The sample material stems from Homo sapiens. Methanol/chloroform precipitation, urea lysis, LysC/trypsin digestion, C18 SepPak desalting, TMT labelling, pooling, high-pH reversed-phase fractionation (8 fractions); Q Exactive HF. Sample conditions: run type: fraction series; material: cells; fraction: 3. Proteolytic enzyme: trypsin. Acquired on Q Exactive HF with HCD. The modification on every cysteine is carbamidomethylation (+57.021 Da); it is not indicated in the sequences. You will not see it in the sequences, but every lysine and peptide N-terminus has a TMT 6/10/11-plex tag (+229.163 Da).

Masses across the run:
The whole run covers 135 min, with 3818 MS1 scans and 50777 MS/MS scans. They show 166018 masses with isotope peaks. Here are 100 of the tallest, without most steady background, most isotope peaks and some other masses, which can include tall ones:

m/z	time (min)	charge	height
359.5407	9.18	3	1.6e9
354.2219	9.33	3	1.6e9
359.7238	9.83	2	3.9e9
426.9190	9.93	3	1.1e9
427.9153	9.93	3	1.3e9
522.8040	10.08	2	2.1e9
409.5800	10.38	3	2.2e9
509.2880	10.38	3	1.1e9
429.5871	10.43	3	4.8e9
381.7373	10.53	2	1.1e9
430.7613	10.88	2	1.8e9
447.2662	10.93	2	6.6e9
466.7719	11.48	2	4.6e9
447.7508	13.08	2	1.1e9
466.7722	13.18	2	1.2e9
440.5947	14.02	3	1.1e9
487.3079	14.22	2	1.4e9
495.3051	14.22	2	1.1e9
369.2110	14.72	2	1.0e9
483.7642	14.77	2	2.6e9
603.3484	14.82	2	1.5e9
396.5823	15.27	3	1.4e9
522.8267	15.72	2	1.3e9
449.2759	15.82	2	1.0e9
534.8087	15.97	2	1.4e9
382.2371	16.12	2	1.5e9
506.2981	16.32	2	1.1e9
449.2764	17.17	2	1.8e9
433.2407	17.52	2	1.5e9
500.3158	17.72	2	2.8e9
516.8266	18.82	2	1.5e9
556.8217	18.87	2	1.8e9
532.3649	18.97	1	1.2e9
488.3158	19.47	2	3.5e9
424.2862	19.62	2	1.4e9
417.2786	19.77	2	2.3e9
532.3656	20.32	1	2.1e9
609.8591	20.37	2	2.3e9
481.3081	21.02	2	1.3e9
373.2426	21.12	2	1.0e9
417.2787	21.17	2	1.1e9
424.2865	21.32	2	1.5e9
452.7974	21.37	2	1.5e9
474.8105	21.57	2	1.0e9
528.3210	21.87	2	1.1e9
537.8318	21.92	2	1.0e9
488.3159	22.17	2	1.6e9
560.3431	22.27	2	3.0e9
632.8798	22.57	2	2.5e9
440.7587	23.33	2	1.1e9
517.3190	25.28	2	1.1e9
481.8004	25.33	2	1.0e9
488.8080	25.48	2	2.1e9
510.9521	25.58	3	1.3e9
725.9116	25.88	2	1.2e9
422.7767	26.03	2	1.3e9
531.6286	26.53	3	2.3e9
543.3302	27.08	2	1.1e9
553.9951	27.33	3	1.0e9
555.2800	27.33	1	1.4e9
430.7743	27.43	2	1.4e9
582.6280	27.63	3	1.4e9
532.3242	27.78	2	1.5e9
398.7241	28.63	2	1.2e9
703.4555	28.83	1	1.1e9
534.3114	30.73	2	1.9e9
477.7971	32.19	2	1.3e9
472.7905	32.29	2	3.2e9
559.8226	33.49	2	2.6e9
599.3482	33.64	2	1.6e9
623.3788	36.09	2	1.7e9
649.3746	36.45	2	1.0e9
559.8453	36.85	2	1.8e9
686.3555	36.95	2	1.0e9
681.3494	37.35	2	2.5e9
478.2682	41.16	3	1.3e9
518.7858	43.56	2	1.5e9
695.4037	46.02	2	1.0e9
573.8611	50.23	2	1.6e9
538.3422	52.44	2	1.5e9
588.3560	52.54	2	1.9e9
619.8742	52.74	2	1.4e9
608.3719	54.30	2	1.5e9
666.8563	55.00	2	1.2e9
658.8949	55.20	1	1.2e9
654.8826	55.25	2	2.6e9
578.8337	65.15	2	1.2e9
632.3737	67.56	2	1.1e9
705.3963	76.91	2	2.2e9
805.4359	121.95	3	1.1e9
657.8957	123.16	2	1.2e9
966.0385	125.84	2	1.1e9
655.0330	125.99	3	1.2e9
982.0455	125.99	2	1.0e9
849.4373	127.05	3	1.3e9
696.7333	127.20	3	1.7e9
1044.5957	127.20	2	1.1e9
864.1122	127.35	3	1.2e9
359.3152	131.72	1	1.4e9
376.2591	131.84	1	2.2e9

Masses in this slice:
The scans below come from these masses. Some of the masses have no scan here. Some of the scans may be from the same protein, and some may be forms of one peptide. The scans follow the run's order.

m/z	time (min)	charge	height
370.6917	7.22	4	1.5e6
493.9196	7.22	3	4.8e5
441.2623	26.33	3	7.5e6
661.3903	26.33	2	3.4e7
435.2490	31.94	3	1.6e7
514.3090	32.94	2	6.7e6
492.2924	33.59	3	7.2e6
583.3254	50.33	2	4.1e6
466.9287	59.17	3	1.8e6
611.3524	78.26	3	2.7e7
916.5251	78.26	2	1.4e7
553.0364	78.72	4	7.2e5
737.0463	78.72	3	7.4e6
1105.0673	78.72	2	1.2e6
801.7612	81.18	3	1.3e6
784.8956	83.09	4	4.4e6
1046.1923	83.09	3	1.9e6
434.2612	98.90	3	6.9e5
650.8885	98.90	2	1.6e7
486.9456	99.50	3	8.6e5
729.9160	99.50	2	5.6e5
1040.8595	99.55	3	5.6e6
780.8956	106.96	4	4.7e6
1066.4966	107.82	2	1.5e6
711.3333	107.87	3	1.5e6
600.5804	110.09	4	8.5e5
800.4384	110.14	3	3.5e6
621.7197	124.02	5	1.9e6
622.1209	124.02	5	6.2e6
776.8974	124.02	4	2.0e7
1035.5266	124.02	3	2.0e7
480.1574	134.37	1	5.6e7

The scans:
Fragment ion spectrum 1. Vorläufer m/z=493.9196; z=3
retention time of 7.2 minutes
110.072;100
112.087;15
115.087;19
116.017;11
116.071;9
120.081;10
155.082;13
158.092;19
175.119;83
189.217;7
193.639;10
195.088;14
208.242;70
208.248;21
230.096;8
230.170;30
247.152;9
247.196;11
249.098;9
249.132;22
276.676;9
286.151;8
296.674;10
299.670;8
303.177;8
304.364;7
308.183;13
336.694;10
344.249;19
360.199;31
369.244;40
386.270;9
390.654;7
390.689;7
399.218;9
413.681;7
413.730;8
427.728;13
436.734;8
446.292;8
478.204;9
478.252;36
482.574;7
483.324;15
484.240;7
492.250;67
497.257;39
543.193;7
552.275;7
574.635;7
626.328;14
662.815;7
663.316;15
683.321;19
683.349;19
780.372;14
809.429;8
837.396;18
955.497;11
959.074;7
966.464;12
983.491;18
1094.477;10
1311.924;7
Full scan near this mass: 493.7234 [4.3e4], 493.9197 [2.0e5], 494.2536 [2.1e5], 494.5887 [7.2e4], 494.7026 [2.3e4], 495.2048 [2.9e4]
Best match: RPCGPGEHGQR
Reliability: 99%
Annotation:
110.072;100 "H immonium"
112.087;15 "R-NH3 immonium"
115.087;19 "?"
116.017;11 "?"
116.071;9 "?"
120.081;10 "?"
155.082;13 "internal-GP"
158.092;19 "y1-NH3"
175.119;83 "y1"
189.217;7 "?"
193.639;10 "b1++"
195.088;14 "internal-HG"
208.242;70 "?"
208.248;21 "?"
230.096;8 "?"
230.170;30 "cleaved tag"
247.152;9 "?"
247.196;11 "?"
249.098;9 "?"
249.132;22 "y4++"
276.676;9 "?"
286.151;8 "y2-NH3"
296.674;10 "?"
299.670;8 "?"
303.177;8 "y2"
304.364;7 "?"
308.183;13 "?"
336.694;10 "?"
344.249;19 "?"
360.199;31 "y3"
369.244;40 "?"
386.270;9 "b1"
390.654;7 "?"
390.689;7 "y7++"
399.218;9 "b5++"
413.681;7 "?"
413.730;8 "?"
427.728;13 "b6++"
436.734;8 "?"
446.292;8 "?"
478.204;9 "internal-PGEHG"
478.252;36 "?"
482.574;7 "?"
483.324;15 "b2"
484.240;7 "?"
492.250;67 "b7++"
497.257;39 "y4"
543.193;7 "?"
552.275;7 "?"
574.635;7 "?"
626.328;14 "b3-NH3"
662.815;7 "?"
663.316;15 "?"
683.321;19 "y6"
683.349;19 "b4-NH3"
780.372;14 "y7"
809.429;8 "?"
837.396;18 "y8"
955.497;11 "a7"
959.074;7 "?"
966.464;12 "b7-NH3"
983.491;18 "b7"
1094.477;10 "y10"
1311.924;7 "?"

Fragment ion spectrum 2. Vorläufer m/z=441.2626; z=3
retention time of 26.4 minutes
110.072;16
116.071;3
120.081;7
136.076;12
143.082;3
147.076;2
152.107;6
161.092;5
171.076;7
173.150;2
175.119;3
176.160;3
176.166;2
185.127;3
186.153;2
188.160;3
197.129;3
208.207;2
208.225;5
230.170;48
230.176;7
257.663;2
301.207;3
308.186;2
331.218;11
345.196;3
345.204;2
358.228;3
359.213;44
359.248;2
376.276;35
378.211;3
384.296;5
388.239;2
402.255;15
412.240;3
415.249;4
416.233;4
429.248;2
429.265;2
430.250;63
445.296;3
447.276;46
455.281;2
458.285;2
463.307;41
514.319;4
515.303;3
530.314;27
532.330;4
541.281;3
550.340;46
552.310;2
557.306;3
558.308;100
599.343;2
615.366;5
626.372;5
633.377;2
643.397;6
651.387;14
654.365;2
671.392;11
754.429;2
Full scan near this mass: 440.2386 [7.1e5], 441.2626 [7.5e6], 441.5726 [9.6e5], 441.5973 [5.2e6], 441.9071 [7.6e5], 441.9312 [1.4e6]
Best match: EAQLTSSK
Reliability: 99%
Annotation:
110.072;16 "?"
116.071;3 "?"
120.081;7 "?"
136.076;12 "?"
143.082;3 "?"
147.076;2 "?"
152.107;6 "?"
161.092;5 "?"
171.076;7 "?"
173.150;2 "?"
175.119;3 "?"
176.160;3 "?"
176.166;2 "?"
185.127;3 "?"
186.153;2 "?"
188.160;3 "?"
197.129;3 "?"
208.207;2 "?"
208.225;5 "?"
230.170;48 "cleaved tag"
230.176;7 "?"
257.663;2 "?"
301.207;3 "?"
308.186;2 "?"
331.218;11 "a1"
345.196;3 "?"
345.204;2 "?"
358.228;3 "?"
359.213;44 "b1"
359.248;2 "y1-NH3"
376.276;35 "y1"
378.211;3 "?"
384.296;5 "?"
388.239;2 "?"
402.255;15 "a2"
412.240;3 "b2-H2O"
415.249;4 "?"
416.233;4 "?"
429.248;2 "?"
429.265;2 "?"
430.250;63 "b2"
445.296;3 "y2-H2O"
447.276;46 "?"
455.281;2 "?"
458.285;2 "?"
463.307;41 "y2"
514.319;4 "?"
515.303;3 "?"
530.314;27 "a3"
532.330;4 "y3-H2O"
541.281;3 "b3-NH3"
550.340;46 "y3"
552.310;2 "?"
557.306;3 "?"
558.308;100 "b3"
599.343;2 "?"
615.366;5 "?"
626.372;5 "?"
633.377;2 "y4-H2O"
643.397;6 "a4"
651.387;14 "y4"
654.365;2 "b4-NH3"
671.392;11 "b4"
754.429;2 "b5-H2O"

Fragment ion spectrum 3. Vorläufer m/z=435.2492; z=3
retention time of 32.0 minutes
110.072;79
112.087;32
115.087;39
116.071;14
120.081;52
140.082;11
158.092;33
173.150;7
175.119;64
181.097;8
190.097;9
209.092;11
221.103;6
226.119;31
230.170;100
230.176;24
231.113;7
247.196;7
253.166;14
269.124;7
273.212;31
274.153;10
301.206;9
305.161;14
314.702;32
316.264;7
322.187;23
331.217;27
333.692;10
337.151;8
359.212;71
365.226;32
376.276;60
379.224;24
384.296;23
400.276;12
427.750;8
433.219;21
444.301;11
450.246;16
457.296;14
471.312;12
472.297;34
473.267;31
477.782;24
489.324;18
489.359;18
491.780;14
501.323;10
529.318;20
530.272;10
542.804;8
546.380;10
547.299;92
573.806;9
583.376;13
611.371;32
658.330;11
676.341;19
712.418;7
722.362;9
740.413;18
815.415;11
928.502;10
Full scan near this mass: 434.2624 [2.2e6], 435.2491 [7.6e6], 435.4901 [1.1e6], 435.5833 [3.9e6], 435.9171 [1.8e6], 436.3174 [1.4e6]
Best match: ELREPQFR
Reliability: 99%
Annotation:
110.072;79 "?"
112.087;32 "R-NH3 immonium"
115.087;39 "?"
116.071;14 "?"
120.081;52 "F immonium"
140.082;11 "?"
158.092;33 "y1-NH3"
173.150;7 "?"
175.119;64 "y1"
181.097;8 "?"
190.097;9 "?"
209.092;11 "?"
221.103;6 "?"
226.119;31 "y5+++"
230.170;100 "cleaved tag"
230.176;24 "?"
231.113;7 "?"
247.196;7 "?"
253.166;14 "?"
269.124;7 "?"
273.212;31 "?"
274.153;10 "y4++"
301.206;9 "?"
305.161;14 "y2-NH3"
314.702;32 "b3++"
316.264;7 "?"
322.187;23 "y2"
331.217;27 "a1"
333.692;10 "?"
337.151;8 "?"
359.212;71 "b1"
365.226;32 "?"
376.276;60 "?"
379.224;24 "b4++"
384.296;23 "?"
400.276;12 "?"
427.750;8 "b5++"
433.219;21 "y3-NH3"
444.301;11 "a2"
450.246;16 "y3"
457.296;14 "?"
471.312;12 "?"
472.297;34 "b2"
473.267;31 "y7++"
477.782;24 "?"
489.324;18 "?"
489.359;18 "?"
491.780;14 "b6++"
501.323;10 "?"
529.318;20 "?"
530.272;10 "y4-NH3"
542.804;8 "?"
546.380;10 "?"
547.299;92 "y4"
573.806;9 "?"
583.376;13 "?"
611.371;32 "b3-NH3"
658.330;11 "y5-H2O"
676.341;19 "y5"
712.418;7 "?"
722.362;9 "?"
740.413;18 "b4-NH3"
815.415;11 "y6-NH3"
928.502;10 "y7-NH3"

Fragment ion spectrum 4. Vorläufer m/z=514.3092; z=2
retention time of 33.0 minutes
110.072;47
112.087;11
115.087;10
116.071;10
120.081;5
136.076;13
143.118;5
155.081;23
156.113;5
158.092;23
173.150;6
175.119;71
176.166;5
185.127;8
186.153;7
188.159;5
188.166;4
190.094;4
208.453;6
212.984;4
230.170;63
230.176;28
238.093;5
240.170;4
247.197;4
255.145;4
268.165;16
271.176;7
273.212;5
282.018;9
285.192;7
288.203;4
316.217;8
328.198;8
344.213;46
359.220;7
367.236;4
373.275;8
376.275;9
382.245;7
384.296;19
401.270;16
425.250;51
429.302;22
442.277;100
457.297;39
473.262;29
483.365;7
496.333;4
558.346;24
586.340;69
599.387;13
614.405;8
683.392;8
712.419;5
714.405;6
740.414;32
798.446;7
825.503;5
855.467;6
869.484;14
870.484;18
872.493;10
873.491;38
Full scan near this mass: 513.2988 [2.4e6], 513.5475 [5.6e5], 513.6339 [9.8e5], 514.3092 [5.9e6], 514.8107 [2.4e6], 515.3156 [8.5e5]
Best match: NLEPGLR
Reliability: 99%
Annotation:
110.072;47 "?"
112.087;11 "R-NH3 immonium"
115.087;10 "?"
116.071;10 "?"
120.081;5 "?"
136.076;13 "?"
143.118;5 "?"
155.081;23 "internal-PG"
156.113;5 "?"
158.092;23 "y1-NH3"
173.150;6 "?"
175.119;71 "y1"
176.166;5 "?"
185.127;8 "?"
186.153;7 "?"
188.159;5 "?"
188.166;4 "?"
190.094;4 "?"
208.453;6 "?"
212.984;4 "?"
230.170;63 "cleaved tag"
230.176;28 "?"
238.093;5 "?"
240.170;4 "?"
247.197;4 "?"
255.145;4 "?"
268.165;16 "internal-PGL"
271.176;7 "y2-NH3"
273.212;5 "?"
282.018;9 "?"
285.192;7 "?"
288.203;4 "y2"
316.217;8 "a1"
328.198;8 "y3-NH3"
344.213;46 "b1"
359.220;7 "?"
367.236;4 "?"
373.275;8 "?"
376.275;9 "?"
382.245;7 "?"
384.296;19 "?"
401.270;16 "?"
425.250;51 "y4-NH3"
429.302;22 "a2"
442.277;100 "y4"
457.297;39 "b2"
473.262;29 "?"
483.365;7 "?"
496.333;4 "?"
558.346;24 "a3"
586.340;69 "b3"
599.387;13 "?"
614.405;8 "?"
683.392;8 "b4"
712.419;5 "a5"
714.405;6 "?"
740.414;32 "b5"
798.446;7 "?"
825.503;5 "?"
855.467;6 "?"
869.484;14 "?"
870.484;18 "?"
872.493;10 "?"
873.491;38 "?"

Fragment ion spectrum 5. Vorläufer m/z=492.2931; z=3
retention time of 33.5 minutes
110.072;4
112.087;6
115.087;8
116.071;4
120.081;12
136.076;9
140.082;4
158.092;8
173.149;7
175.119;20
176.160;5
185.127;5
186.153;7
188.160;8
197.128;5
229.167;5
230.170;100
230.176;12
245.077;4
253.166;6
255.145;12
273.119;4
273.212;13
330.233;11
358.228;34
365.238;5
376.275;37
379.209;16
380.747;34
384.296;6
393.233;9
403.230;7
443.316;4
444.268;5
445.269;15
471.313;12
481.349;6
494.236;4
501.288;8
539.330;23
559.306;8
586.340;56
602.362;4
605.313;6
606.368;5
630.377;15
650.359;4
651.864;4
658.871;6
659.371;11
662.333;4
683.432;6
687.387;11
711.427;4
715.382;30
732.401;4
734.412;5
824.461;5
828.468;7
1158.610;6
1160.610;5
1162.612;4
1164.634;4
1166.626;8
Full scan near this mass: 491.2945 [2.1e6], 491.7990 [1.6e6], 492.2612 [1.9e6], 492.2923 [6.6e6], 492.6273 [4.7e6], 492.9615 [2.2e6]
Best match: QIDEIRDK
Reliability: 99%
Annotation:
110.072;4 "?"
112.087;6 "R-NH3 immonium"
115.087;8 "?"
116.071;4 "?"
120.081;12 "?"
136.076;9 "?"
140.082;4 "?"
158.092;8 "?"
173.149;7 "?"
175.119;20 "?"
176.160;5 "?"
185.127;5 "?"
186.153;7 "?"
188.160;8 "?"
197.128;5 "?"
229.167;5 "?"
230.170;100 "cleaved tag"
230.176;12 "?"
245.077;4 "?"
253.166;6 "?"
255.145;12 "?"
273.119;4 "?"
273.212;13 "?"
330.233;11 "a1"
358.228;34 "b1"
365.238;5 "?"
376.275;37 "y1"
379.209;16 "?"
380.747;34 "y4++"
384.296;6 "?"
393.233;9 "?"
403.230;7 "?"
443.316;4 "a2"
444.268;5 "?"
445.269;15 "y5++"
471.313;12 "b2"
481.349;6 "?"
494.236;4 "?"
501.288;8 "?"
539.330;23 "?"
559.306;8 "?"
586.340;56 "b3"
602.362;4 "?"
605.313;6 "?"
606.368;5 "?"
630.377;15 "y3-NH3"
650.359;4 "?"
651.864;4 "?"
658.871;6 "?"
659.371;11 "?"
662.333;4 "?"
683.432;6 "?"
687.387;11 "a4"
711.427;4 "?"
715.382;30 "b4"
732.401;4 "?"
734.412;5 "?"
824.461;5 "?"
828.468;7 "b5"
1158.610;6 "?"
1160.610;5 "?"
1162.612;4 "?"
1164.634;4 "?"
1166.626;8 "?"

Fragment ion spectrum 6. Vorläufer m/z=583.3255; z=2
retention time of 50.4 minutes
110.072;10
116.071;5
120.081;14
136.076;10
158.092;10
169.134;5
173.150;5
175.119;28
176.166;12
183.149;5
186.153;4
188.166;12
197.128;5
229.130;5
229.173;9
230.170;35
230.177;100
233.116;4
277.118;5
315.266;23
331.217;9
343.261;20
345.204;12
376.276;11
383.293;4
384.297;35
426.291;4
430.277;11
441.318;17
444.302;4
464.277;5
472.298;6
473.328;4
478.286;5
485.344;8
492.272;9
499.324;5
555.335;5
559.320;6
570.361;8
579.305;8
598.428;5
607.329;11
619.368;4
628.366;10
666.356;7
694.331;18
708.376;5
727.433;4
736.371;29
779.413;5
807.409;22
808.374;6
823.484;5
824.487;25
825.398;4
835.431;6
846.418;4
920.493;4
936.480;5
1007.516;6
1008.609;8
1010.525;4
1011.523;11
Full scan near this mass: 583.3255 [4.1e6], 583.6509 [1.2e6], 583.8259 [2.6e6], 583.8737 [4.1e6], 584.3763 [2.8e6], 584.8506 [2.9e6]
Best match: TFEEALAR
Reliability: 99%
Annotation:
110.072;10 "?"
116.071;5 "?"
120.081;14 "F immonium"
136.076;10 "?"
158.092;10 "y1-NH3"
169.134;5 "?"
173.150;5 "?"
175.119;28 "y1"
176.166;12 "?"
183.149;5 "?"
186.153;4 "?"
188.166;12 "?"
197.128;5 "?"
229.130;5 "y2-NH3"
229.173;9 "?"
230.170;35 "cleaved tag"
230.177;100 "?"
233.116;4 "?"
277.118;5 "?"
315.266;23 "?"
331.217;9 "b1"
343.261;20 "?"
345.204;12 "?"
376.276;11 "?"
383.293;4 "?"
384.297;35 "?"
426.291;4 "?"
430.277;11 "y4"
441.318;17 "?"
444.302;4 "?"
464.277;5 "?"
472.298;6 "?"
473.328;4 "?"
478.286;5 "b2"
485.344;8 "?"
492.272;9 "?"
499.324;5 "?"
555.335;5 "?"
559.320;6 "y5"
570.361;8 "?"
579.305;8 "?"
598.428;5 "?"
607.329;11 "b3"
619.368;4 "?"
628.366;10 "?"
666.356;7 "?"
694.331;18 "?"
708.376;5 "a4"
727.433;4 "?"
736.371;29 "b4"
779.413;5 "a5"
807.409;22 "b5"
808.374;6 "?"
823.484;5 "?"
824.487;25 "?"
825.398;4 "?"
835.431;6 "y7"
846.418;4 "?"
920.493;4 "b6"
936.480;5 "?"
1007.516;6 "?"
1008.609;8 "?"
1010.525;4 "?"
1011.523;11 "?"

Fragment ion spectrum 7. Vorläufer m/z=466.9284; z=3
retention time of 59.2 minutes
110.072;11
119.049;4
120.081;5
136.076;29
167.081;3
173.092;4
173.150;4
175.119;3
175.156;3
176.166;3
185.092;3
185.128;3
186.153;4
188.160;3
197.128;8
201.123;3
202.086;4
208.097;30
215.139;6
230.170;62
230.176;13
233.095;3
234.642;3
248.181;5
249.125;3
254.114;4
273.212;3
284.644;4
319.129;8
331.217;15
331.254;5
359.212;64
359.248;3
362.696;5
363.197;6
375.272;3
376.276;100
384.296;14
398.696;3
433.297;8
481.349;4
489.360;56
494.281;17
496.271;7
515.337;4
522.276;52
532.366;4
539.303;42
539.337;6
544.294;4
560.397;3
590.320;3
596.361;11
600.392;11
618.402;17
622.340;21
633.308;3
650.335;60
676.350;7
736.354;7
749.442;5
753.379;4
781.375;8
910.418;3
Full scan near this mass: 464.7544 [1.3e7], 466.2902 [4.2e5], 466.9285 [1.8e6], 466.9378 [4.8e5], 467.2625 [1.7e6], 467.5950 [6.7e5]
Best match: EYQMELK
Reliability: 99%
Annotation:
110.072;11 "?"
119.049;4 "?"
120.081;5 "?"
136.076;29 "Y immonium"
167.081;3 "?"
173.092;4 "?"
173.150;4 "?"
175.119;3 "?"
175.156;3 "?"
176.166;3 "?"
185.092;3 "?"
185.128;3 "?"
186.153;4 "?"
188.160;3 "?"
197.128;8 "?"
201.123;3 "?"
202.086;4 "?"
208.097;30 "?"
215.139;6 "?"
230.170;62 "cleaved tag"
230.176;13 "?"
233.095;3 "?"
234.642;3 "?"
248.181;5 "?"
249.125;3 "?"
254.114;4 "?"
273.212;3 "?"
284.644;4 "?"
319.129;8 "?"
331.217;15 "a1"
331.254;5 "?"
359.212;64 "b1"
359.248;3 "y1-NH3"
362.696;5 "?"
363.197;6 "?"
375.272;3 "?"
376.276;100 "y1"
384.296;14 "?"
398.696;3 "?"
433.297;8 "?"
481.349;4 "?"
489.360;56 "y2"
494.281;17 "a2"
496.271;7 "?"
515.337;4 "?"
522.276;52 "b2"
532.366;4 "?"
539.303;42 "?"
539.337;6 "?"
544.294;4 "?"
560.397;3 "?"
590.320;3 "?"
596.361;11 "?"
600.392;11 "y3-H2O"
618.402;17 "y3"
622.340;21 "a3"
633.308;3 "b3-NH3"
650.335;60 "b3"
676.350;7 "?"
736.354;7 "?"
749.442;5 "y4"
753.379;4 "a4"
781.375;8 "b4"
910.418;3 "b5"

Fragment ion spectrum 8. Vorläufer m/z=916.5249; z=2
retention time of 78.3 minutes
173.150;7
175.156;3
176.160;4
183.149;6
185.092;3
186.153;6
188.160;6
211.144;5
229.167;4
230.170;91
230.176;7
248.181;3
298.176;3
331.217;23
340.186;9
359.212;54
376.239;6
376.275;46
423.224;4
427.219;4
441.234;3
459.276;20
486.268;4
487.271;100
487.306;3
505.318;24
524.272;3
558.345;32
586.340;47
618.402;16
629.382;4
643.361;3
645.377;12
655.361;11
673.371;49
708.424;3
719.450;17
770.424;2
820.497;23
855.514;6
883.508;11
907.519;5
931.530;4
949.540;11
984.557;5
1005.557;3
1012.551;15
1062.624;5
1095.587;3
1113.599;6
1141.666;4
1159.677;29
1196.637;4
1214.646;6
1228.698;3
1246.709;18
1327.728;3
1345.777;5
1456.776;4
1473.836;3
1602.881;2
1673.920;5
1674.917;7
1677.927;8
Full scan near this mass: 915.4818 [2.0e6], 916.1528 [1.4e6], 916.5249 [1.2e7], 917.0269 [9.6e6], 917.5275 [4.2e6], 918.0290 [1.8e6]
Best match: EQVSPLETTLEK
Reliability: 99%
Annotation:
173.150;7 "?"
175.156;3 "?"
176.160;4 "?"
183.149;6 "internal-PL-CO"
185.092;3 "internal-SP"
186.153;6 "?"
188.160;6 "?"
211.144;5 "internal-PL"
229.167;4 "?"
230.170;91 "cleaved tag"
230.176;7 "?"
248.181;3 "?"
298.176;3 "internal-SPL"
331.217;23 "a1"
340.186;9 "internal-PLE"
359.212;54 "b1"
376.239;6 "?"
376.275;46 "y1"
423.224;4 "?"
427.219;4 "internal-SPLE"
441.234;3 "internal-PLET"
459.276;20 "a2"
486.268;4 "?"
487.271;100 "b2"
487.306;3 "y2-H2O"
505.318;24 "y2"
524.272;3 "?"
558.345;32 "a3"
586.340;47 "b3"
618.402;16 "y3"
629.382;4 "?"
643.361;3 "?"
645.377;12 "a4"
655.361;11 "b4-H2O"
673.371;49 "b4"
708.424;3 "?"
719.450;17 "y4"
770.424;2 "b5"
820.497;23 "y5"
855.514;6 "a6"
883.508;11 "b6"
907.519;5 "p-H2O++"
931.530;4 "y6-H2O"
949.540;11 "y6"
984.557;5 "a7"
1005.557;3 "?"
1012.551;15 "b7"
1062.624;5 "y7"
1095.587;3 "b8-H2O"
1113.599;6 "b8"
1141.666;4 "y8-H2O"
1159.677;29 "y8"
1196.637;4 "b9-H2O"
1214.646;6 "b9"
1228.698;3 "y9-H2O"
1246.709;18 "y9"
1327.728;3 "b10"
1345.777;5 "y10"
1456.776;4 "b11"
1473.836;3 "y11"
1602.881;2 "?"
1673.920;5 "?"
1674.917;7 "?"
1677.927;8 "?"

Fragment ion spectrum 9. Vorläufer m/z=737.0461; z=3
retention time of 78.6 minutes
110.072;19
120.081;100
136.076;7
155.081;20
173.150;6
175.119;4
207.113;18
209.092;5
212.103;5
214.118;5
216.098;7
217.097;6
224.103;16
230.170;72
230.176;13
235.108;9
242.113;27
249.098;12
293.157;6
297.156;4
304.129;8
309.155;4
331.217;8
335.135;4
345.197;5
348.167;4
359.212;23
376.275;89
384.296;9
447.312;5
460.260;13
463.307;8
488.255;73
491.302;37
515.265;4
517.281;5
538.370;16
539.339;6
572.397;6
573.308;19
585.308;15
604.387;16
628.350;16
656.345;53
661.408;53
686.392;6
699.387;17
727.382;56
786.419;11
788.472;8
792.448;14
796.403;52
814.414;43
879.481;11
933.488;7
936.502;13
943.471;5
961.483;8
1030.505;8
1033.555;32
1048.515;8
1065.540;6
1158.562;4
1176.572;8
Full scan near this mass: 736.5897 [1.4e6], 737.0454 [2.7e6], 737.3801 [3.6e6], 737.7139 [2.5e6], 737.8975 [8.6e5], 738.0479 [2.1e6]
Best match: EEPAASFSQPGSMGLDK
Reliability: 99%
Annotation:
110.072;19 "?"
120.081;100 "F immonium"
136.076;7 "?"
155.081;20 "internal-PG"
173.150;6 "?"
175.119;4 "?"
207.113;18 "internal-SF-CO"
209.092;5 "?"
212.103;5 "?"
214.118;5 "?"
216.098;7 "internal-SQ"
217.097;6 "internal-SF-H2O"
224.103;16 "internal-PGS-H2O"
230.170;72 "cleaved tag"
230.176;13 "?"
235.108;9 "internal-SF"
242.113;27 "internal-PGS"
249.098;12 "?"
293.157;6 "?"
297.156;4 "?"
304.129;8 "?"
309.155;4 "?"
331.217;8 "a1"
335.135;4 "?"
345.197;5 "?"
348.167;4 "?"
359.212;23 "b1"
376.275;89 "y1"
384.296;9 "?"
447.312;5 "?"
460.260;13 "a2"
463.307;8 "?"
488.255;73 "b2"
491.302;37 "y2"
515.265;4 "?"
517.281;5 "y8++"
538.370;16 "?"
539.339;6 "?"
572.397;6 "?"
573.308;19 "?"
585.308;15 "b3"
604.387;16 "y3"
628.350;16 "a4"
656.345;53 "b4"
661.408;53 "y4"
686.392;6 "?"
699.387;17 "a5"
727.382;56 "b5"
786.419;11 "a6"
788.472;8 "?"
792.448;14 "y5"
796.403;52 "b6-H2O"
814.414;43 "b6"
879.481;11 "y6"
933.488;7 "a7"
936.502;13 "y7"
943.471;5 "b7-H2O"
961.483;8 "b7"
1030.505;8 "b8-H2O"
1033.555;32 "y8"
1048.515;8 "b8"
1065.540;6 "?"
1158.562;4 "b9-H2O"
1176.572;8 "b9"

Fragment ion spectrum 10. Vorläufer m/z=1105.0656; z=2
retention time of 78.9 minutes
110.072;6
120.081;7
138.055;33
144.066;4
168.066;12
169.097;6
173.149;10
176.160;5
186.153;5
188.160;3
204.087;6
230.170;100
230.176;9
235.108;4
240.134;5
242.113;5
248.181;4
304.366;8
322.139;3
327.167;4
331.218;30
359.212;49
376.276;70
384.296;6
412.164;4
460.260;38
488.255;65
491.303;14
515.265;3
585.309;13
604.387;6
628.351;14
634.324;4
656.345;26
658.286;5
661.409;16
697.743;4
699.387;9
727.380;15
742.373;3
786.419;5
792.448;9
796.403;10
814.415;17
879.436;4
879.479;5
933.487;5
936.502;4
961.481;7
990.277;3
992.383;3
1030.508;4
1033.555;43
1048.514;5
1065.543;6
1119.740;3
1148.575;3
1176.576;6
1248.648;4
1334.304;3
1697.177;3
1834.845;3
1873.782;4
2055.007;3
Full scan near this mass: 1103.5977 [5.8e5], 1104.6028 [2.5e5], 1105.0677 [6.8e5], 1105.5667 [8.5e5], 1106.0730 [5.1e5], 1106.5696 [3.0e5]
The same neutral mass as scan 9, at another charge and at about the same time. The peaks in common include that scan's y1, y2, y3, y4, y5, y6, y7 and y8.
Best match: EEPAASFSQPGSMGLDK
Reliability: 99%
Annotation:
110.072;6 "?"
120.081;7 "F immonium"
138.055;33 "?"
144.066;4 "?"
168.066;12 "?"
169.097;6 "internal-PA"
173.149;10 "?"
176.160;5 "?"
186.153;5 "?"
188.160;3 "?"
204.087;6 "?"
230.170;100 "cleaved tag"
230.176;9 "?"
235.108;4 "internal-SF"
240.134;5 "internal-PAA"
242.113;5 "internal-PGS"
248.181;4 "?"
304.366;8 "?"
322.139;3 "internal-SFS"
327.167;4 "internal-PAAS"
331.218;30 "a1"
359.212;49 "b1"
376.276;70 "y1"
384.296;6 "?"
412.164;4 "?"
460.260;38 "a2"
488.255;65 "b2"
491.303;14 "y2"
515.265;3 "?"
585.309;13 "b3"
604.387;6 "y3"
628.351;14 "a4"
634.324;4 "?"
656.345;26 "b4"
658.286;5 "?"
661.409;16 "y4"
697.743;4 "?"
699.387;9 "a5"
727.380;15 "b5"
742.373;3 "?"
786.419;5 "a6"
792.448;9 "y5"
796.403;10 "b6-H2O"
814.415;17 "b6"
879.436;4 "?"
879.479;5 "y6"
933.487;5 "a7"
936.502;4 "y7"
961.481;7 "b7"
990.277;3 "?"
992.383;3 "?"
1030.508;4 "b8-H2O"
1033.555;43 "y8"
1048.514;5 "b8"
1065.543;6 "?"
1119.740;3 "?"
1148.575;3 "a9"
1176.576;6 "b9"
1248.648;4 "y10"
1334.304;3 "?"
1697.177;3 "?"
1834.845;3 "?"
1873.782;4 "?"
2055.007;3 "?"

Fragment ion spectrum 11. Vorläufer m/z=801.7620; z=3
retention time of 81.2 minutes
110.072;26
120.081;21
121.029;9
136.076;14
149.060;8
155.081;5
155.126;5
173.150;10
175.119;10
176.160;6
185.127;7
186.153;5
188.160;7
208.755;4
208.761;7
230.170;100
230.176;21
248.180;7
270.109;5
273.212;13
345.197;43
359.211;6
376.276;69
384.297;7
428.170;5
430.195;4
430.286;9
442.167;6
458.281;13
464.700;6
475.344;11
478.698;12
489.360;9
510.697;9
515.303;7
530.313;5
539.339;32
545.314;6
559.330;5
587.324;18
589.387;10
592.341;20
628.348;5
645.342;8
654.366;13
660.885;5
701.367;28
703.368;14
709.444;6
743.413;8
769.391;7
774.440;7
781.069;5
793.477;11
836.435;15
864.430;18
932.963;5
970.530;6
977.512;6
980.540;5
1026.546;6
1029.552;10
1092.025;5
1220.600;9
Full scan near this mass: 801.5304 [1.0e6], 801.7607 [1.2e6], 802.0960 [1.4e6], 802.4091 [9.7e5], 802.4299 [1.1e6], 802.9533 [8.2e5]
Best match: DIENYIQDGKDDYK
Reliability: 99%
Annotation:
110.072;26 "?"
120.081;21 "?"
121.029;9 "?"
136.076;14 "Y immonium"
149.060;8 "?"
155.081;5 "?"
155.126;5 "?"
173.150;10 "?"
175.119;10 "?"
176.160;6 "?"
185.127;7 "?"
186.153;5 "?"
188.160;7 "?"
208.755;4 "?"
208.761;7 "?"
230.170;100 "cleaved tag"
230.176;21 "?"
248.180;7 "?"
270.109;5 "?"
273.212;13 "?"
345.197;43 "b1"
359.211;6 "?"
376.276;69 "y1"
384.297;7 "?"
428.170;5 "?"
430.195;4 "?"
430.286;9 "a2"
442.167;6 "?"
458.281;13 "b2"
464.700;6 "?"
475.344;11 "?"
478.698;12 "?"
489.360;9 "?"
510.697;9 "?"
515.303;7 "?"
530.313;5 "internal-DGK"
539.339;32 "y2"
545.314;6 "?"
559.330;5 "a3"
587.324;18 "b3"
589.387;10 "?"
592.341;20 "y6++"
628.348;5 "?"
645.342;8 "internal-DGKD"
654.366;13 "y3"
660.885;5 "?"
701.367;28 "b4"
703.368;14 "?"
709.444;6 "?"
743.413;8 "?"
769.391;7 "y4"
774.440;7 "?"
781.069;5 "?"
793.477;11 "?"
836.435;15 "a5"
864.430;18 "b5"
932.963;5 "b12++"
970.530;6 "?"
977.512;6 "b6"
980.540;5 "?"
1026.546;6 "?"
1029.552;10 "?"
1092.025;5 "?"
1220.600;9 "b8"

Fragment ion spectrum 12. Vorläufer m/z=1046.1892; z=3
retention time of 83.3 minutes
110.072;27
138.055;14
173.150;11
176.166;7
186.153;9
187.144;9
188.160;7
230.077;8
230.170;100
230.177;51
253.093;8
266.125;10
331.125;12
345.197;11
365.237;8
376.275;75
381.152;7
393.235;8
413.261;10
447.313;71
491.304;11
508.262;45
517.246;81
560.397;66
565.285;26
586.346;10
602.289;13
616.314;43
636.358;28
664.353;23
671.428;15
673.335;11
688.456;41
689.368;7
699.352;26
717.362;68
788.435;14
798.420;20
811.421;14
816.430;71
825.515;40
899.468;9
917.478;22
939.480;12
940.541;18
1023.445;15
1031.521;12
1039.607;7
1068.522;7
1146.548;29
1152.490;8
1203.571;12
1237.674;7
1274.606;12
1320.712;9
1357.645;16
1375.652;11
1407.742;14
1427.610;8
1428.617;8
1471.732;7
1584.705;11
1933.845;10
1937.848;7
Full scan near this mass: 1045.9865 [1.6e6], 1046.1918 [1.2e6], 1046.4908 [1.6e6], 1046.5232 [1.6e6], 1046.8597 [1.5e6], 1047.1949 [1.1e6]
Best match: DGDVTVTNDGATILSM[+15.9949]M[+15.9949]DVDHQIAK
Reliability: 99%
Annotation:
110.072;27 "H immonium"
138.055;14 "?"
173.150;11 "?"
176.166;7 "?"
186.153;9 "?"
187.144;9 "?"
188.160;7 "?"
230.077;8 "internal-ND"
230.170;100 "cleaved tag"
230.177;51 "?"
253.093;8 "internal-DH"
266.125;10 "internal-HQ"
331.125;12 "internal-TND"
345.197;11 "b1"
365.237;8 "?"
376.275;75 "y1"
381.152;7 "internal-DHQ"
393.235;8 "?"
413.261;10 "y5++"
447.313;71 "y2"
491.304;11 "?"
508.262;45 "?"
517.246;81 "b3"
560.397;66 "y3"
565.285;26 "?"
586.346;10 "?"
602.289;13 "?"
616.314;43 "b4"
636.358;28 "?"
664.353;23 "?"
671.428;15 "y4-NH3"
673.335;11 "?"
688.456;41 "y4"
689.368;7 "a5"
699.352;26 "b5-H2O"
717.362;68 "b5"
788.435;14 "a6"
798.420;20 "b6-H2O"
811.421;14 "?"
816.430;71 "b6"
825.515;40 "y5"
899.468;9 "b7-H2O"
917.478;22 "b7"
939.480;12 "?"
940.541;18 "y6"
1023.445;15 "?"
1031.521;12 "b8"
1039.607;7 "y7"
1068.522;7 "?"
1146.548;29 "b9"
1152.490;8 "?"
1203.571;12 "b10"
1237.674;7 "y9-CH4SO"
1274.606;12 "b11"
1320.712;9 "?"
1357.645;16 "b12-H2O"
1375.652;11 "b12"
1407.742;14 "?"
1427.610;8 "?"
1428.617;8 "?"
1471.732;7 "y11-CH4SO"
1584.705;11 "?"
1933.845;10 "?"
1937.848;7 "?"

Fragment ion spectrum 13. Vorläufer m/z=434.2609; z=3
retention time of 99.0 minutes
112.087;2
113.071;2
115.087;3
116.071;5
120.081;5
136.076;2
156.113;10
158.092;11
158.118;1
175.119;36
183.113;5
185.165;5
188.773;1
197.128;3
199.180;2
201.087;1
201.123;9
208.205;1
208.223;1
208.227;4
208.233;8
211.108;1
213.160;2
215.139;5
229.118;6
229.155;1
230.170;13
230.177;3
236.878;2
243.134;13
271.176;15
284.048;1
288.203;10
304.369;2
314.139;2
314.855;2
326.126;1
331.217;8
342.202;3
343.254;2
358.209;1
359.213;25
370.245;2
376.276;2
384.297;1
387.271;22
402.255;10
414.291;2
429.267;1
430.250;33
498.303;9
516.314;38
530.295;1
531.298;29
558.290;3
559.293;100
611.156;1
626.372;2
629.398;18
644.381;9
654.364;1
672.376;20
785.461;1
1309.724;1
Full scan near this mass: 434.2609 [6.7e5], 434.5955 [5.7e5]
Best match: EAEILEVLR
Reliability: 99%
Annotation:
112.087;2 "R-NH3 immonium"
113.071;2 "?"
115.087;3 "?"
116.071;5 "?"
120.081;5 "?"
136.076;2 "?"
156.113;10 "?"
158.092;11 "y1-NH3"
158.118;1 "?"
175.119;36 "y1"
183.113;5 "?"
185.165;5 "internal-VL-CO"
188.773;1 "?"
197.128;3 "?"
199.180;2 "?"
201.087;1 "internal-AE"
201.123;9 "internal-EV-CO"
208.205;1 "?"
208.223;1 "?"
208.227;4 "?"
208.233;8 "?"
211.108;1 "internal-EV-H2O"
213.160;2 "internal-VL"
215.139;5 "internal-EI-CO"
229.118;6 "internal-EV"
229.155;1 "?"
230.170;13 "cleaved tag"
230.177;3 "?"
236.878;2 "?"
243.134;13 "internal-EI"
271.176;15 "y2-NH3"
284.048;1 "?"
288.203;10 "y2"
304.369;2 "?"
314.139;2 "?"
314.855;2 "?"
326.126;1 "?"
331.217;8 "a1"
342.202;3 "internal-LEV"
343.254;2 "?"
358.209;1 "?"
359.213;25 "b1"
370.245;2 "y3-NH3"
376.276;2 "?"
384.297;1 "?"
387.271;22 "y3"
402.255;10 "a2"
414.291;2 "?"
429.267;1 "?"
430.250;33 "b2"
498.303;9 "y4-H2O"
516.314;38 "y4"
530.295;1 "?"
531.298;29 "a3"
558.290;3 "?"
559.293;100 "b3"
611.156;1 "?"
626.372;2 "?"
629.398;18 "y5"
644.381;9 "a4"
654.364;1 "b4-H2O"
672.376;20 "b4"
785.461;1 "b5"
1309.724;1 "?"

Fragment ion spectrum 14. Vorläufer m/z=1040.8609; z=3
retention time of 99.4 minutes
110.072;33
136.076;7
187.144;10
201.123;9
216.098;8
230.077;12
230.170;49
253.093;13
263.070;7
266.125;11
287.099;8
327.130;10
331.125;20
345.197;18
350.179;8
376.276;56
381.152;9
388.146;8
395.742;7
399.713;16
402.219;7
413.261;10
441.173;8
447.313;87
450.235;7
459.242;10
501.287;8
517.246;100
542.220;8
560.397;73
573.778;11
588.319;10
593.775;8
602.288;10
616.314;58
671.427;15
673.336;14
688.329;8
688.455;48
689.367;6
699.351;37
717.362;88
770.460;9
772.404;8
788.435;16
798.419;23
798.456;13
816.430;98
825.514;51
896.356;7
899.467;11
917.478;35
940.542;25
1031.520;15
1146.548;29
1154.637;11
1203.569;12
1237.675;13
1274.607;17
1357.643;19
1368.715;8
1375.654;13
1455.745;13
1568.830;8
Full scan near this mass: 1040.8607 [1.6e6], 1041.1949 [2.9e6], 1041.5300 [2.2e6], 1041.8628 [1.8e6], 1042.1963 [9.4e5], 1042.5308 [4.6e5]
Relative to scan 12, the neutral mass is about 15.98 Da lighter. Recurring here: scan 12's b12, y1, y2, y3, y4, y5, y5++ and y6.
Best match: DGDVTVTNDGATILSMM[+15.9949]DVDHQIAK
Reliability: 55%
Other possibilities: DGDVTVTNDGATILSM[+15.9949]MDVDHQIAK (prob. 45%)
Same sequence; the site is what is uncertain.
Annotation under the best match:
110.072;33 "H immonium"
136.076;7 "?"
187.144;10 "?"
201.123;9 "internal-VT"
216.098;8 "internal-TN"
230.077;12 "internal-ND"
230.170;49 "cleaved tag"
253.093;13 "internal-DH"
263.070;7 "internal-M[+15.9949]D"
266.125;11 "internal-HQ"
287.099;8 "internal-NDG"
327.130;10 "?"
331.125;20 "internal-TND"
345.197;18 "b1"
350.179;8 "?"
376.276;56 "y1"
381.152;9 "internal-DHQ"
388.146;8 "internal-TNDG"
395.742;7 "?"
399.713;16 "?"
402.219;7 "b2"
413.261;10 "y5++"
441.173;8 "?"
447.313;87 "y2"
450.235;7 "?"
459.242;10 "?"
501.287;8 "?"
517.246;100 "b3"
542.220;8 "?"
560.397;73 "y3"
573.778;11 "?"
588.319;10 "a4"
593.775;8 "?"
602.288;10 "?"
616.314;58 "b4"
671.427;15 "y4-NH3"
673.336;14 "?"
688.329;8 "?"
688.455;48 "y4"
689.367;6 "a5"
699.351;37 "b5-H2O"
717.362;88 "b5"
770.460;9 "?"
772.404;8 "?"
788.435;16 "a6"
798.419;23 "b6-H2O"
798.456;13 "?"
816.430;98 "b6"
825.514;51 "y5"
896.356;7 "?"
899.467;11 "b7-H2O"
917.478;35 "b7"
940.542;25 "y6"
1031.520;15 "b8"
1146.548;29 "b9"
1154.637;11 "y8"
1203.569;12 "b10"
1237.675;13 "y9-CH4SO"
1274.607;17 "b11"
1357.643;19 "b12-H2O"
1368.715;8 "y10-CH4SO"
1375.654;13 "b12"
1455.745;13 "y11-CH4SO"
1568.830;8 "y12-CH4SO"

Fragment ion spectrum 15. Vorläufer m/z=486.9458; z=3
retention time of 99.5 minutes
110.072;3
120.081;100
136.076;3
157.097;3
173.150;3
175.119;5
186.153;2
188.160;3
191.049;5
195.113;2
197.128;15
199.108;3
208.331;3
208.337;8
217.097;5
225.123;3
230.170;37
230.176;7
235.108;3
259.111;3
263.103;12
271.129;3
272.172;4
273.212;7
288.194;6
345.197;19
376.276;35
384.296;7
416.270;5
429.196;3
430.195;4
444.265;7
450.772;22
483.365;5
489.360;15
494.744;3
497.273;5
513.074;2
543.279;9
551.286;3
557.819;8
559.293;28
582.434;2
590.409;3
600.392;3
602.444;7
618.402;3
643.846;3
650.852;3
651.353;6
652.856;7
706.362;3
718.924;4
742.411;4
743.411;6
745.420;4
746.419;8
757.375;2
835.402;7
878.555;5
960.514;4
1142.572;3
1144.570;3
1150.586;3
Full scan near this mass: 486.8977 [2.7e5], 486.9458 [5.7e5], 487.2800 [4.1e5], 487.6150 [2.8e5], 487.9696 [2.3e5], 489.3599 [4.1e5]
Best match: DVDFELIK with a sodium ion in place of a proton (+21.982 Da); the site is not settled
Reliability: 90%
Annotation:
110.072;3 "?"
120.081;100 "F immonium"
136.076;3 "?"
157.097;3 "?"
173.150;3 "?"
175.119;5 "?"
186.153;2 "?"
188.160;3 "?"
191.049;5 "?"
195.113;2 "?"
197.128;15 "?"
199.108;3 "?"
208.331;3 "?"
208.337;8 "?"
217.097;5 "?"
225.123;3 "?"
230.170;37 "cleaved tag"
230.176;7 "?"
235.108;3 "internal-DF-CO"
259.111;3 "?"
263.103;12 "internal-DF"
271.129;3 "?"
272.172;4 "?"
273.212;7 "?"
288.194;6 "?"
345.197;19 "b1"
376.276;35 "y1"
384.296;7 "?"
416.270;5 "a2"
429.196;3 "?"
430.195;4 "?"
444.265;7 "b2"
450.772;22 "y5++"
483.365;5 "?"
489.360;15 "y2"
494.744;3 "?"
497.273;5 "?"
513.074;2 "?"
543.279;9 "?"
551.286;3 "?"
557.819;8 "y7++"
559.293;28 "b3"
582.434;2 "?"
590.409;3 "?"
600.392;3 "?"
602.444;7 "y3"
618.402;3 "?"
643.846;3 "?"
650.852;3 "?"
651.353;6 "?"
652.856;7 "?"
706.362;3 "b4"
718.924;4 "?"
742.411;4 "?"
743.411;6 "?"
745.420;4 "?"
746.419;8 "?"
757.375;2 "?"
835.402;7 "?"
878.555;5 "?"
960.514;4 "?"
1142.572;3 "?"
1144.570;3 "?"
1150.586;3 "?"

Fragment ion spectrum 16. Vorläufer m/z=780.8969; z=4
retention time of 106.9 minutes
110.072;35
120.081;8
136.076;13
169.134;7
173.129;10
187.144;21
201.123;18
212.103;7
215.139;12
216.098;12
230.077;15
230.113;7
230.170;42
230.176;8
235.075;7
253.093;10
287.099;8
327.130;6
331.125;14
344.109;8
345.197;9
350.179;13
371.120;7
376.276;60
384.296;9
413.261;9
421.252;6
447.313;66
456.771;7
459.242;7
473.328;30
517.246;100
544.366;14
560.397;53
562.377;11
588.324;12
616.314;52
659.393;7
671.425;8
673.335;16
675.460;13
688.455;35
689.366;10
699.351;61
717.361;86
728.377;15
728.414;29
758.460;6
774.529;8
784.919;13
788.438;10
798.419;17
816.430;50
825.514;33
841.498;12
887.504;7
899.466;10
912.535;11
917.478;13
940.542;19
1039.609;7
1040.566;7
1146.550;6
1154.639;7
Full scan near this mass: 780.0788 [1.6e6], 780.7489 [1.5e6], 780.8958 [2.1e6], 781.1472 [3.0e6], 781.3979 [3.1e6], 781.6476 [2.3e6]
Against scan 12, the neutral mass is about 15.99 Da lighter. Shared peaks include that scan's y1, y2, y3, y4, y5, y5++, y6 and y7.
Best match: DGDVTVTNDGATILSMM[+15.9949]DVDHQIAK
Reliability: 55%
Other possibilities: DGDVTVTNDGATILSM[+15.9949]MDVDHQIAK (prob. 45%)
Same sequence; the site is what is uncertain.
Annotation under the best match:
110.072;35 "H immonium"
120.081;8 "?"
136.076;13 "?"
169.134;7 "?"
173.129;10 "internal-VT-CO"
187.144;21 "internal-TI-CO"
201.123;18 "internal-VT"
212.103;7 "internal-GAT-H2O"
215.139;12 "internal-TI"
216.098;12 "internal-TN"
230.077;15 "internal-ND"
230.113;7 "internal-GAT"
230.170;42 "cleaved tag"
230.176;8 "?"
235.075;7 "?"
253.093;10 "internal-DH"
287.099;8 "internal-NDG"
327.130;6 "?"
331.125;14 "internal-TND"
344.109;8 "?"
345.197;9 "b1"
350.179;13 "?"
371.120;7 "?"
376.276;60 "y1"
384.296;9 "?"
413.261;9 "y5++"
421.252;6 "?"
447.313;66 "y2"
456.771;7 "?"
459.242;7 "?"
473.328;30 "?"
517.246;100 "b3"
544.366;14 "?"
560.397;53 "y3"
562.377;11 "?"
588.324;12 "?"
616.314;52 "b4"
659.393;7 "?"
671.425;8 "y4-NH3"
673.335;16 "?"
675.460;13 "?"
688.455;35 "y4"
689.366;10 "a5"
699.351;61 "b5-H2O"
717.361;86 "b5"
728.377;15 "?"
728.414;29 "?"
758.460;6 "?"
774.529;8 "?"
784.919;13 "?"
788.438;10 "a6"
798.419;17 "b6-H2O"
816.430;50 "b6"
825.514;33 "y5"
841.498;12 "?"
887.504;7 "?"
899.466;10 "b7-H2O"
912.535;11 "?"
917.478;13 "b7"
940.542;19 "y6"
1039.609;7 "y7"
1040.566;7 "?"
1146.550;6 "b9"
1154.639;7 "y8"

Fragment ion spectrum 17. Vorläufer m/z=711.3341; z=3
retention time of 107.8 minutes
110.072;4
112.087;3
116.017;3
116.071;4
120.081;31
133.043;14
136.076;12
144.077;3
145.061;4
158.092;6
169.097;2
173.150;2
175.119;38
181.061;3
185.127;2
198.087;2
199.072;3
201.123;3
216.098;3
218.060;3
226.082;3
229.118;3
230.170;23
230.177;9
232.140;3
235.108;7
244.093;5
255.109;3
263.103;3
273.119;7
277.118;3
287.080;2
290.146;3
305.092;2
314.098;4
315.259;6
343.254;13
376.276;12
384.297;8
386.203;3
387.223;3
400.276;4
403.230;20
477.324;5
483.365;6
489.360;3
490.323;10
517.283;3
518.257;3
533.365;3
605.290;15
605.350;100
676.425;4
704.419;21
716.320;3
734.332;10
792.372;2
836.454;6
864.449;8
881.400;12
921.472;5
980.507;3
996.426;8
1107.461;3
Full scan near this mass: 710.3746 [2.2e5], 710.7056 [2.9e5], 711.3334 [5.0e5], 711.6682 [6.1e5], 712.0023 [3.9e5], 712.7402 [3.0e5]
Best match: LFDVCGSQDFESDLDR
Reliability: 99%
Annotation:
110.072;4 "?"
112.087;3 "R-NH3 immonium"
116.017;3 "?"
116.071;4 "?"
120.081;31 "F immonium"
133.043;14 "C(cam) immonium"
136.076;12 "?"
144.077;3 "?"
145.061;4 "internal-GS"
158.092;6 "y1-NH3"
169.097;2 "?"
173.150;2 "?"
175.119;38 "y1"
181.061;3 "?"
185.127;2 "?"
198.087;2 "internal-SQ-H2O"
199.072;3 "?"
201.123;3 "internal-DL-CO"
216.098;3 "internal-SQ"
218.060;3 "internal-CG"
226.082;3 "?"
229.118;3 "internal-DL"
230.170;23 "cleaved tag"
230.177;9 "?"
232.140;3 "?"
235.108;7 "internal-FD-CO"
244.093;5 "internal-QD"
255.109;3 "?"
263.103;3 "internal-FD"
273.119;7 "y2-NH3"
277.118;3 "internal-FE"
287.080;2 "internal-CGS-H2O"
290.146;3 "y2"
305.092;2 "internal-CGS"
314.098;4 "?"
315.259;6 "a1"
343.254;13 "b1"
376.276;12 "?"
384.297;8 "?"
386.203;3 "y3-NH3"
387.223;3 "?"
400.276;4 "?"
403.230;20 "y3"
477.324;5 "?"
483.365;6 "?"
489.360;3 "?"
490.323;10 "b2"
517.283;3 "?"
518.257;3 "y4"
533.365;3 "?"
605.290;15 "y5"
605.350;100 "b3"
676.425;4 "a4"
704.419;21 "b4"
716.320;3 "y6-H2O"
734.332;10 "y6"
792.372;2 "?"
836.454;6 "a5"
864.449;8 "b5"
881.400;12 "y7"
921.472;5 "b6"
980.507;3 "?"
996.426;8 "y8"
1107.461;3 "y9-NH3"

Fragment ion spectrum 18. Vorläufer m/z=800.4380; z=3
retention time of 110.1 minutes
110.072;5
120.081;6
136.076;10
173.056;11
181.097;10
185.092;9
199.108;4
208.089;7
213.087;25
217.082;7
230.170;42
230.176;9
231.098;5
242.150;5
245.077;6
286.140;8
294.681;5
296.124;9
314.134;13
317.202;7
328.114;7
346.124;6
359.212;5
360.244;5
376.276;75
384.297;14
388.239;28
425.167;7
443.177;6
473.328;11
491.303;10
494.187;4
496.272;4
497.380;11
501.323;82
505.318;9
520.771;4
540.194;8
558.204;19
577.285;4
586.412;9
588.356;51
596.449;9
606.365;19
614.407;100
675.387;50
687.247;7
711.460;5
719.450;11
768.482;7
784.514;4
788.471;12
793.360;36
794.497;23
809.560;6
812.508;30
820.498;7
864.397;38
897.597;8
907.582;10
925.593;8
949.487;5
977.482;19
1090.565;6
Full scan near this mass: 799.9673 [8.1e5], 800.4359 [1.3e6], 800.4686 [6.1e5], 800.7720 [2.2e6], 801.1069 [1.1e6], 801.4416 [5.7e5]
Best match: SALLPTIPDTEDEISPDK
Reliability: 99%
Annotation:
110.072;5 "?"
120.081;6 "?"
136.076;10 "?"
173.056;11 "?"
181.097;10 "internal-PT-H2O"
185.092;9 "internal-SP"
199.108;4 "internal-PT"
208.089;7 "?"
213.087;25 "internal-PD"
217.082;7 "internal-DT"
230.170;42 "cleaved tag"
230.176;9 "?"
231.098;5 "internal-TE"
242.150;5 "?"
245.077;6 "internal-ED"
286.140;8 "?"
294.681;5 "y3++"
296.124;9 "internal-PDT-H2O"
314.134;13 "internal-PDT"
317.202;7 "b1"
328.114;7 "internal-DTE-H2O"
346.124;6 "internal-DTE"
359.212;5 "?"
360.244;5 "a2"
376.276;75 "y1"
384.297;14 "?"
388.239;28 "b2"
425.167;7 "?"
443.177;6 "internal-PDTE"
473.328;11 "a3"
491.303;10 "y2"
494.187;4 "?"
496.272;4 "?"
497.380;11 "?"
501.323;82 "b3"
505.318;9 "?"
520.771;4 "?"
540.194;8 "?"
558.204;19 "internal-PDTED"
577.285;4 "?"
586.412;9 "a4"
588.356;51 "y3"
596.449;9 "?"
606.365;19 "?"
614.407;100 "b4"
675.387;50 "y4"
687.247;7 "internal-PDTEDE"
711.460;5 "b5"
719.450;11 "?"
768.482;7 "?"
784.514;4 "a6"
788.471;12 "y5"
793.360;36 "?"
794.497;23 "b6-H2O"
809.560;6 "?"
812.508;30 "b6"
820.498;7 "?"
864.397;38 "?"
897.597;8 "a7"
907.582;10 "b7-H2O"
925.593;8 "b7"
949.487;5 "?"
977.482;19 "?"
1090.565;6 "?"

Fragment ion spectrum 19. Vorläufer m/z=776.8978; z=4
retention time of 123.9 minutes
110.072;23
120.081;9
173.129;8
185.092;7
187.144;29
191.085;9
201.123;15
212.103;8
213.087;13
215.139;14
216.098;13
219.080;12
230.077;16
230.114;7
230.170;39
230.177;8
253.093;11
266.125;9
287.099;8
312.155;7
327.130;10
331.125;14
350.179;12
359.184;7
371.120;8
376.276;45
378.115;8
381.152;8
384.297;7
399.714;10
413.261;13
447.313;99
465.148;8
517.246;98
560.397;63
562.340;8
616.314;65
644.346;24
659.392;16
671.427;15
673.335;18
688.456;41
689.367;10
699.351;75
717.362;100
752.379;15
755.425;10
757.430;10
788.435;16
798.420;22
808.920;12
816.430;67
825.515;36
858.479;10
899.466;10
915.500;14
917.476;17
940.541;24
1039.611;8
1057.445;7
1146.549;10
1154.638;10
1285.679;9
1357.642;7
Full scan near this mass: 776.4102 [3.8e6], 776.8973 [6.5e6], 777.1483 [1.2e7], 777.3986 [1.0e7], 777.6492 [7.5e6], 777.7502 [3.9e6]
Compared with scan 12, the neutral mass is about 31.98 Da lighter. Shared peaks include scan 12's y1, y2, y3, y4, y5, y5++, y6 and y7.
Best match: DGDVTVTNDGATILSMMDVDHQIAK
Reliability: 99%
Annotation:
110.072;23 "H immonium"
120.081;9 "?"
173.129;8 "internal-VT-CO"
185.092;7 "?"
187.144;29 "internal-TI-CO"
191.085;9 "internal-SM-CO"
201.123;15 "internal-VT"
212.103;8 "internal-GAT-H2O"
213.087;13 "?"
215.139;14 "internal-TI"
216.098;13 "internal-TN"
219.080;12 "internal-SM"
230.077;16 "internal-ND"
230.114;7 "internal-GAT"
230.170;39 "cleaved tag"
230.177;8 "?"
253.093;11 "internal-DH"
266.125;9 "internal-HQ"
287.099;8 "internal-NDG"
312.155;7 "?"
327.130;10 "?"
331.125;14 "internal-TND"
350.179;12 "?"
359.184;7 "?"
371.120;8 "?"
376.276;45 "y1"
378.115;8 "internal-MMD"
381.152;8 "internal-DHQ"
384.297;7 "?"
399.714;10 "?"
413.261;13 "y5++"
447.313;99 "y2"
465.148;8 "internal-SMMD"
517.246;98 "b3"
560.397;63 "y3"
562.340;8 "?"
616.314;65 "b4"
644.346;24 "?"
659.392;16 "?"
671.427;15 "y4-NH3"
673.335;18 "?"
688.456;41 "y4"
689.367;10 "a5"
699.351;75 "b5-H2O"
717.362;100 "b5"
752.379;15 "y11++"
755.425;10 "?"
757.430;10 "?"
788.435;16 "a6"
798.420;22 "b6-H2O"
808.920;12 "y12++"
816.430;67 "b6"
825.515;36 "y5"
858.479;10 "?"
899.466;10 "b7-H2O"
915.500;14 "?"
917.476;17 "b7"
940.541;24 "y6"
1039.611;8 "y7"
1057.445;7 "?"
1146.549;10 "b9"
1154.638;10 "y8"
1285.679;9 "y9"
1357.642;7 "b12-H2O"

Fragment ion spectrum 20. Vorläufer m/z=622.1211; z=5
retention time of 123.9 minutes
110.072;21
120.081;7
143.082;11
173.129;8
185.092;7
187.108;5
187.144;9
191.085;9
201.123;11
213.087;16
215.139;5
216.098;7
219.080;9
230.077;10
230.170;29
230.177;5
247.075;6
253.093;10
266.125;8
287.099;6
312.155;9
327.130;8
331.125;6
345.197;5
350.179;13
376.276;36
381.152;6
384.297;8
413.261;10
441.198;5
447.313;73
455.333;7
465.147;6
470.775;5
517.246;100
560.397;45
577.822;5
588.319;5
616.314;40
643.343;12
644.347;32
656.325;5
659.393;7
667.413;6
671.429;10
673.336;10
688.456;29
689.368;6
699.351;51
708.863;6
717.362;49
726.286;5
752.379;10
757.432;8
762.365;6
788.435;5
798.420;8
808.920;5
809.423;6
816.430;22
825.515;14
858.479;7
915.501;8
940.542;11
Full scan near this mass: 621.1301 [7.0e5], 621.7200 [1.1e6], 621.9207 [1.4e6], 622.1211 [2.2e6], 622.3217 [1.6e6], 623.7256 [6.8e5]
Best match: DGDVTVTNDGATILSMMDVDHQIAK as its M+2 isotope
Reliability: 99%
Annotation:
110.072;21 "H immonium"
120.081;7 "?"
143.082;11 "?"
173.129;8 "internal-VT-CO"
185.092;7 "?"
187.108;5 "?"
187.144;9 "internal-TI-CO"
191.085;9 "internal-SM-CO"
201.123;11 "internal-VT"
213.087;16 "?"
215.139;5 "internal-TI"
216.098;7 "internal-TN"
219.080;9 "internal-SM"
230.077;10 "internal-ND"
230.170;29 "cleaved tag"
230.177;5 "?"
247.075;6 "internal-MD"
253.093;10 "internal-DH"
266.125;8 "internal-HQ"
287.099;6 "internal-NDG"
312.155;9 "?"
327.130;8 "?"
331.125;6 "internal-TND"
345.197;5 "b1"
350.179;13 "?"
376.276;36 "y1"
381.152;6 "internal-DHQ"
384.297;8 "?"
413.261;10 "y5++"
441.198;5 "?"
447.313;73 "y2"
455.333;7 "?"
465.147;6 "internal-SMMD"
470.775;5 "y6++"
517.246;100 "b3"
560.397;45 "y3"
577.822;5 "y8++"
588.319;5 "a4"
616.314;40 "b4"
643.343;12 "y9++"
644.347;32 "?"
656.325;5 "?"
659.393;7 "?"
667.413;6 "?"
671.429;10 "y4-NH3"
673.336;10 "?"
688.456;29 "y4"
689.368;6 "a5"
699.351;51 "b5-H2O"
708.863;6 "y10++"
717.362;49 "b5"
726.286;5 "?"
752.379;10 "y11++"
757.432;8 "?"
762.365;6 "?"
788.435;5 "a6"
798.420;8 "b6-H2O"
808.920;5 "y12++"
809.423;6 "y12++ iso1"
816.430;22 "b6"
825.515;14 "y5"
858.479;7 "?"
915.501;8 "?"
940.542;11 "y6"

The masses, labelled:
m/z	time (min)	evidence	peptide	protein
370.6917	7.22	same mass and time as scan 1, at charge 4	RPCGPGEHGQR	SPOUT1
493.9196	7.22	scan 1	RPCGPGEHGQR	SPOUT1
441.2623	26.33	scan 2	EAQLTSSK	RAD50
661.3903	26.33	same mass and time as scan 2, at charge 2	EAQLTSSK	RAD50
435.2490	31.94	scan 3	ELREPQFR	RAD50
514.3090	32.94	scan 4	NLEPGLR	SPOUT1
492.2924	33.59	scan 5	QIDEIRDK	RAD50
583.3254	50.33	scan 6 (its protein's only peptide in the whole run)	TFEEALAR	CHTF18 (rests on one peptide)
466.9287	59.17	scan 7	EYQMELK	RAD50
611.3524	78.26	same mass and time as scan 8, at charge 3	EQVSPLETTLEK	RAD50
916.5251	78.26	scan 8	EQVSPLETTLEK	RAD50
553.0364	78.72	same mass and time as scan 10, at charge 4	EEPAASFSQPGSMGLDK	MCFD2
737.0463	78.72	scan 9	EEPAASFSQPGSMGLDK	MCFD2
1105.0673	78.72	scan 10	EEPAASFSQPGSMGLDK	MCFD2
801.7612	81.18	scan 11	DIENYIQDGKDDYK	RAD50
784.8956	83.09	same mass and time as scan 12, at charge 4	DGDVTVTNDGATILSM[+15.9949]M[+15.9949]DVDHQIAK	CCT5
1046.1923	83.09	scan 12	DGDVTVTNDGATILSM[+15.9949]M[+15.9949]DVDHQIAK	CCT5
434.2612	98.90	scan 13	EAEILEVLR	CPOX
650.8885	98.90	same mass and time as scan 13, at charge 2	EAEILEVLR	CPOX
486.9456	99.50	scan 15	DVDFELIK + a sodium ion in place of a proton (+21.982 Da) (site open)	CCT5
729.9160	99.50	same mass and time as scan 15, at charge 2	DVDFELIK + a sodium ion in place of a proton (+21.982 Da) (site open)	CCT5
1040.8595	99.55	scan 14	DGDVTVTNDGATILSMM[+15.9949]DVDHQIAK (site uncertain)	CCT5
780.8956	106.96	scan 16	DGDVTVTNDGATILSMM[+15.9949]DVDHQIAK (site uncertain)	CCT5
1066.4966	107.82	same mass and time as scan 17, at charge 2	LFDVCGSQDFESDLDR	RAD50
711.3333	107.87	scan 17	LFDVCGSQDFESDLDR	RAD50
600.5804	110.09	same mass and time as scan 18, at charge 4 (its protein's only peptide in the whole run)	SALLPTIPDTEDEISPDK	CRBN (rests on one peptide)
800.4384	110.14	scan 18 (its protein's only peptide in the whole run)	SALLPTIPDTEDEISPDK	CRBN (rests on one peptide)
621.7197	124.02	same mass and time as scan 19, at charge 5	DGDVTVTNDGATILSMMDVDHQIAK	CCT5
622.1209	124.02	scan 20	DGDVTVTNDGATILSMMDVDHQIAK as its M+2 isotope	CCT5
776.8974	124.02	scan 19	DGDVTVTNDGATILSMMDVDHQIAK	CCT5
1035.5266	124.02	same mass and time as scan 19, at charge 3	DGDVTVTNDGATILSMMDVDHQIAK	CCT5
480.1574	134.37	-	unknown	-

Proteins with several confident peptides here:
- Scans 1 and 4: 2 peptides of 28S rRNA (uridine-N(3))-methyltransferase (SPOUT1, Q5T280). These scans cover residues 8-18 and 220-226 of its 376 residues.
- Scans 2, 3, 5, 7, 8, 11 and 17: 7 peptides of DNA repair protein RAD50 (RAD50, Q92878). These scans cover residues 205-211, 231-238, 428-435, 629-644, 910-921, 960-973 and 1091-1098 of its 1312 residues.
- Scans 12, 14, 15, 16, 19 and 20: 2 peptides of T-complex protein 1 subunit epsilon (CCT5, P48643). These scans cover residues 65-89 and 203-210 of its 541 residues.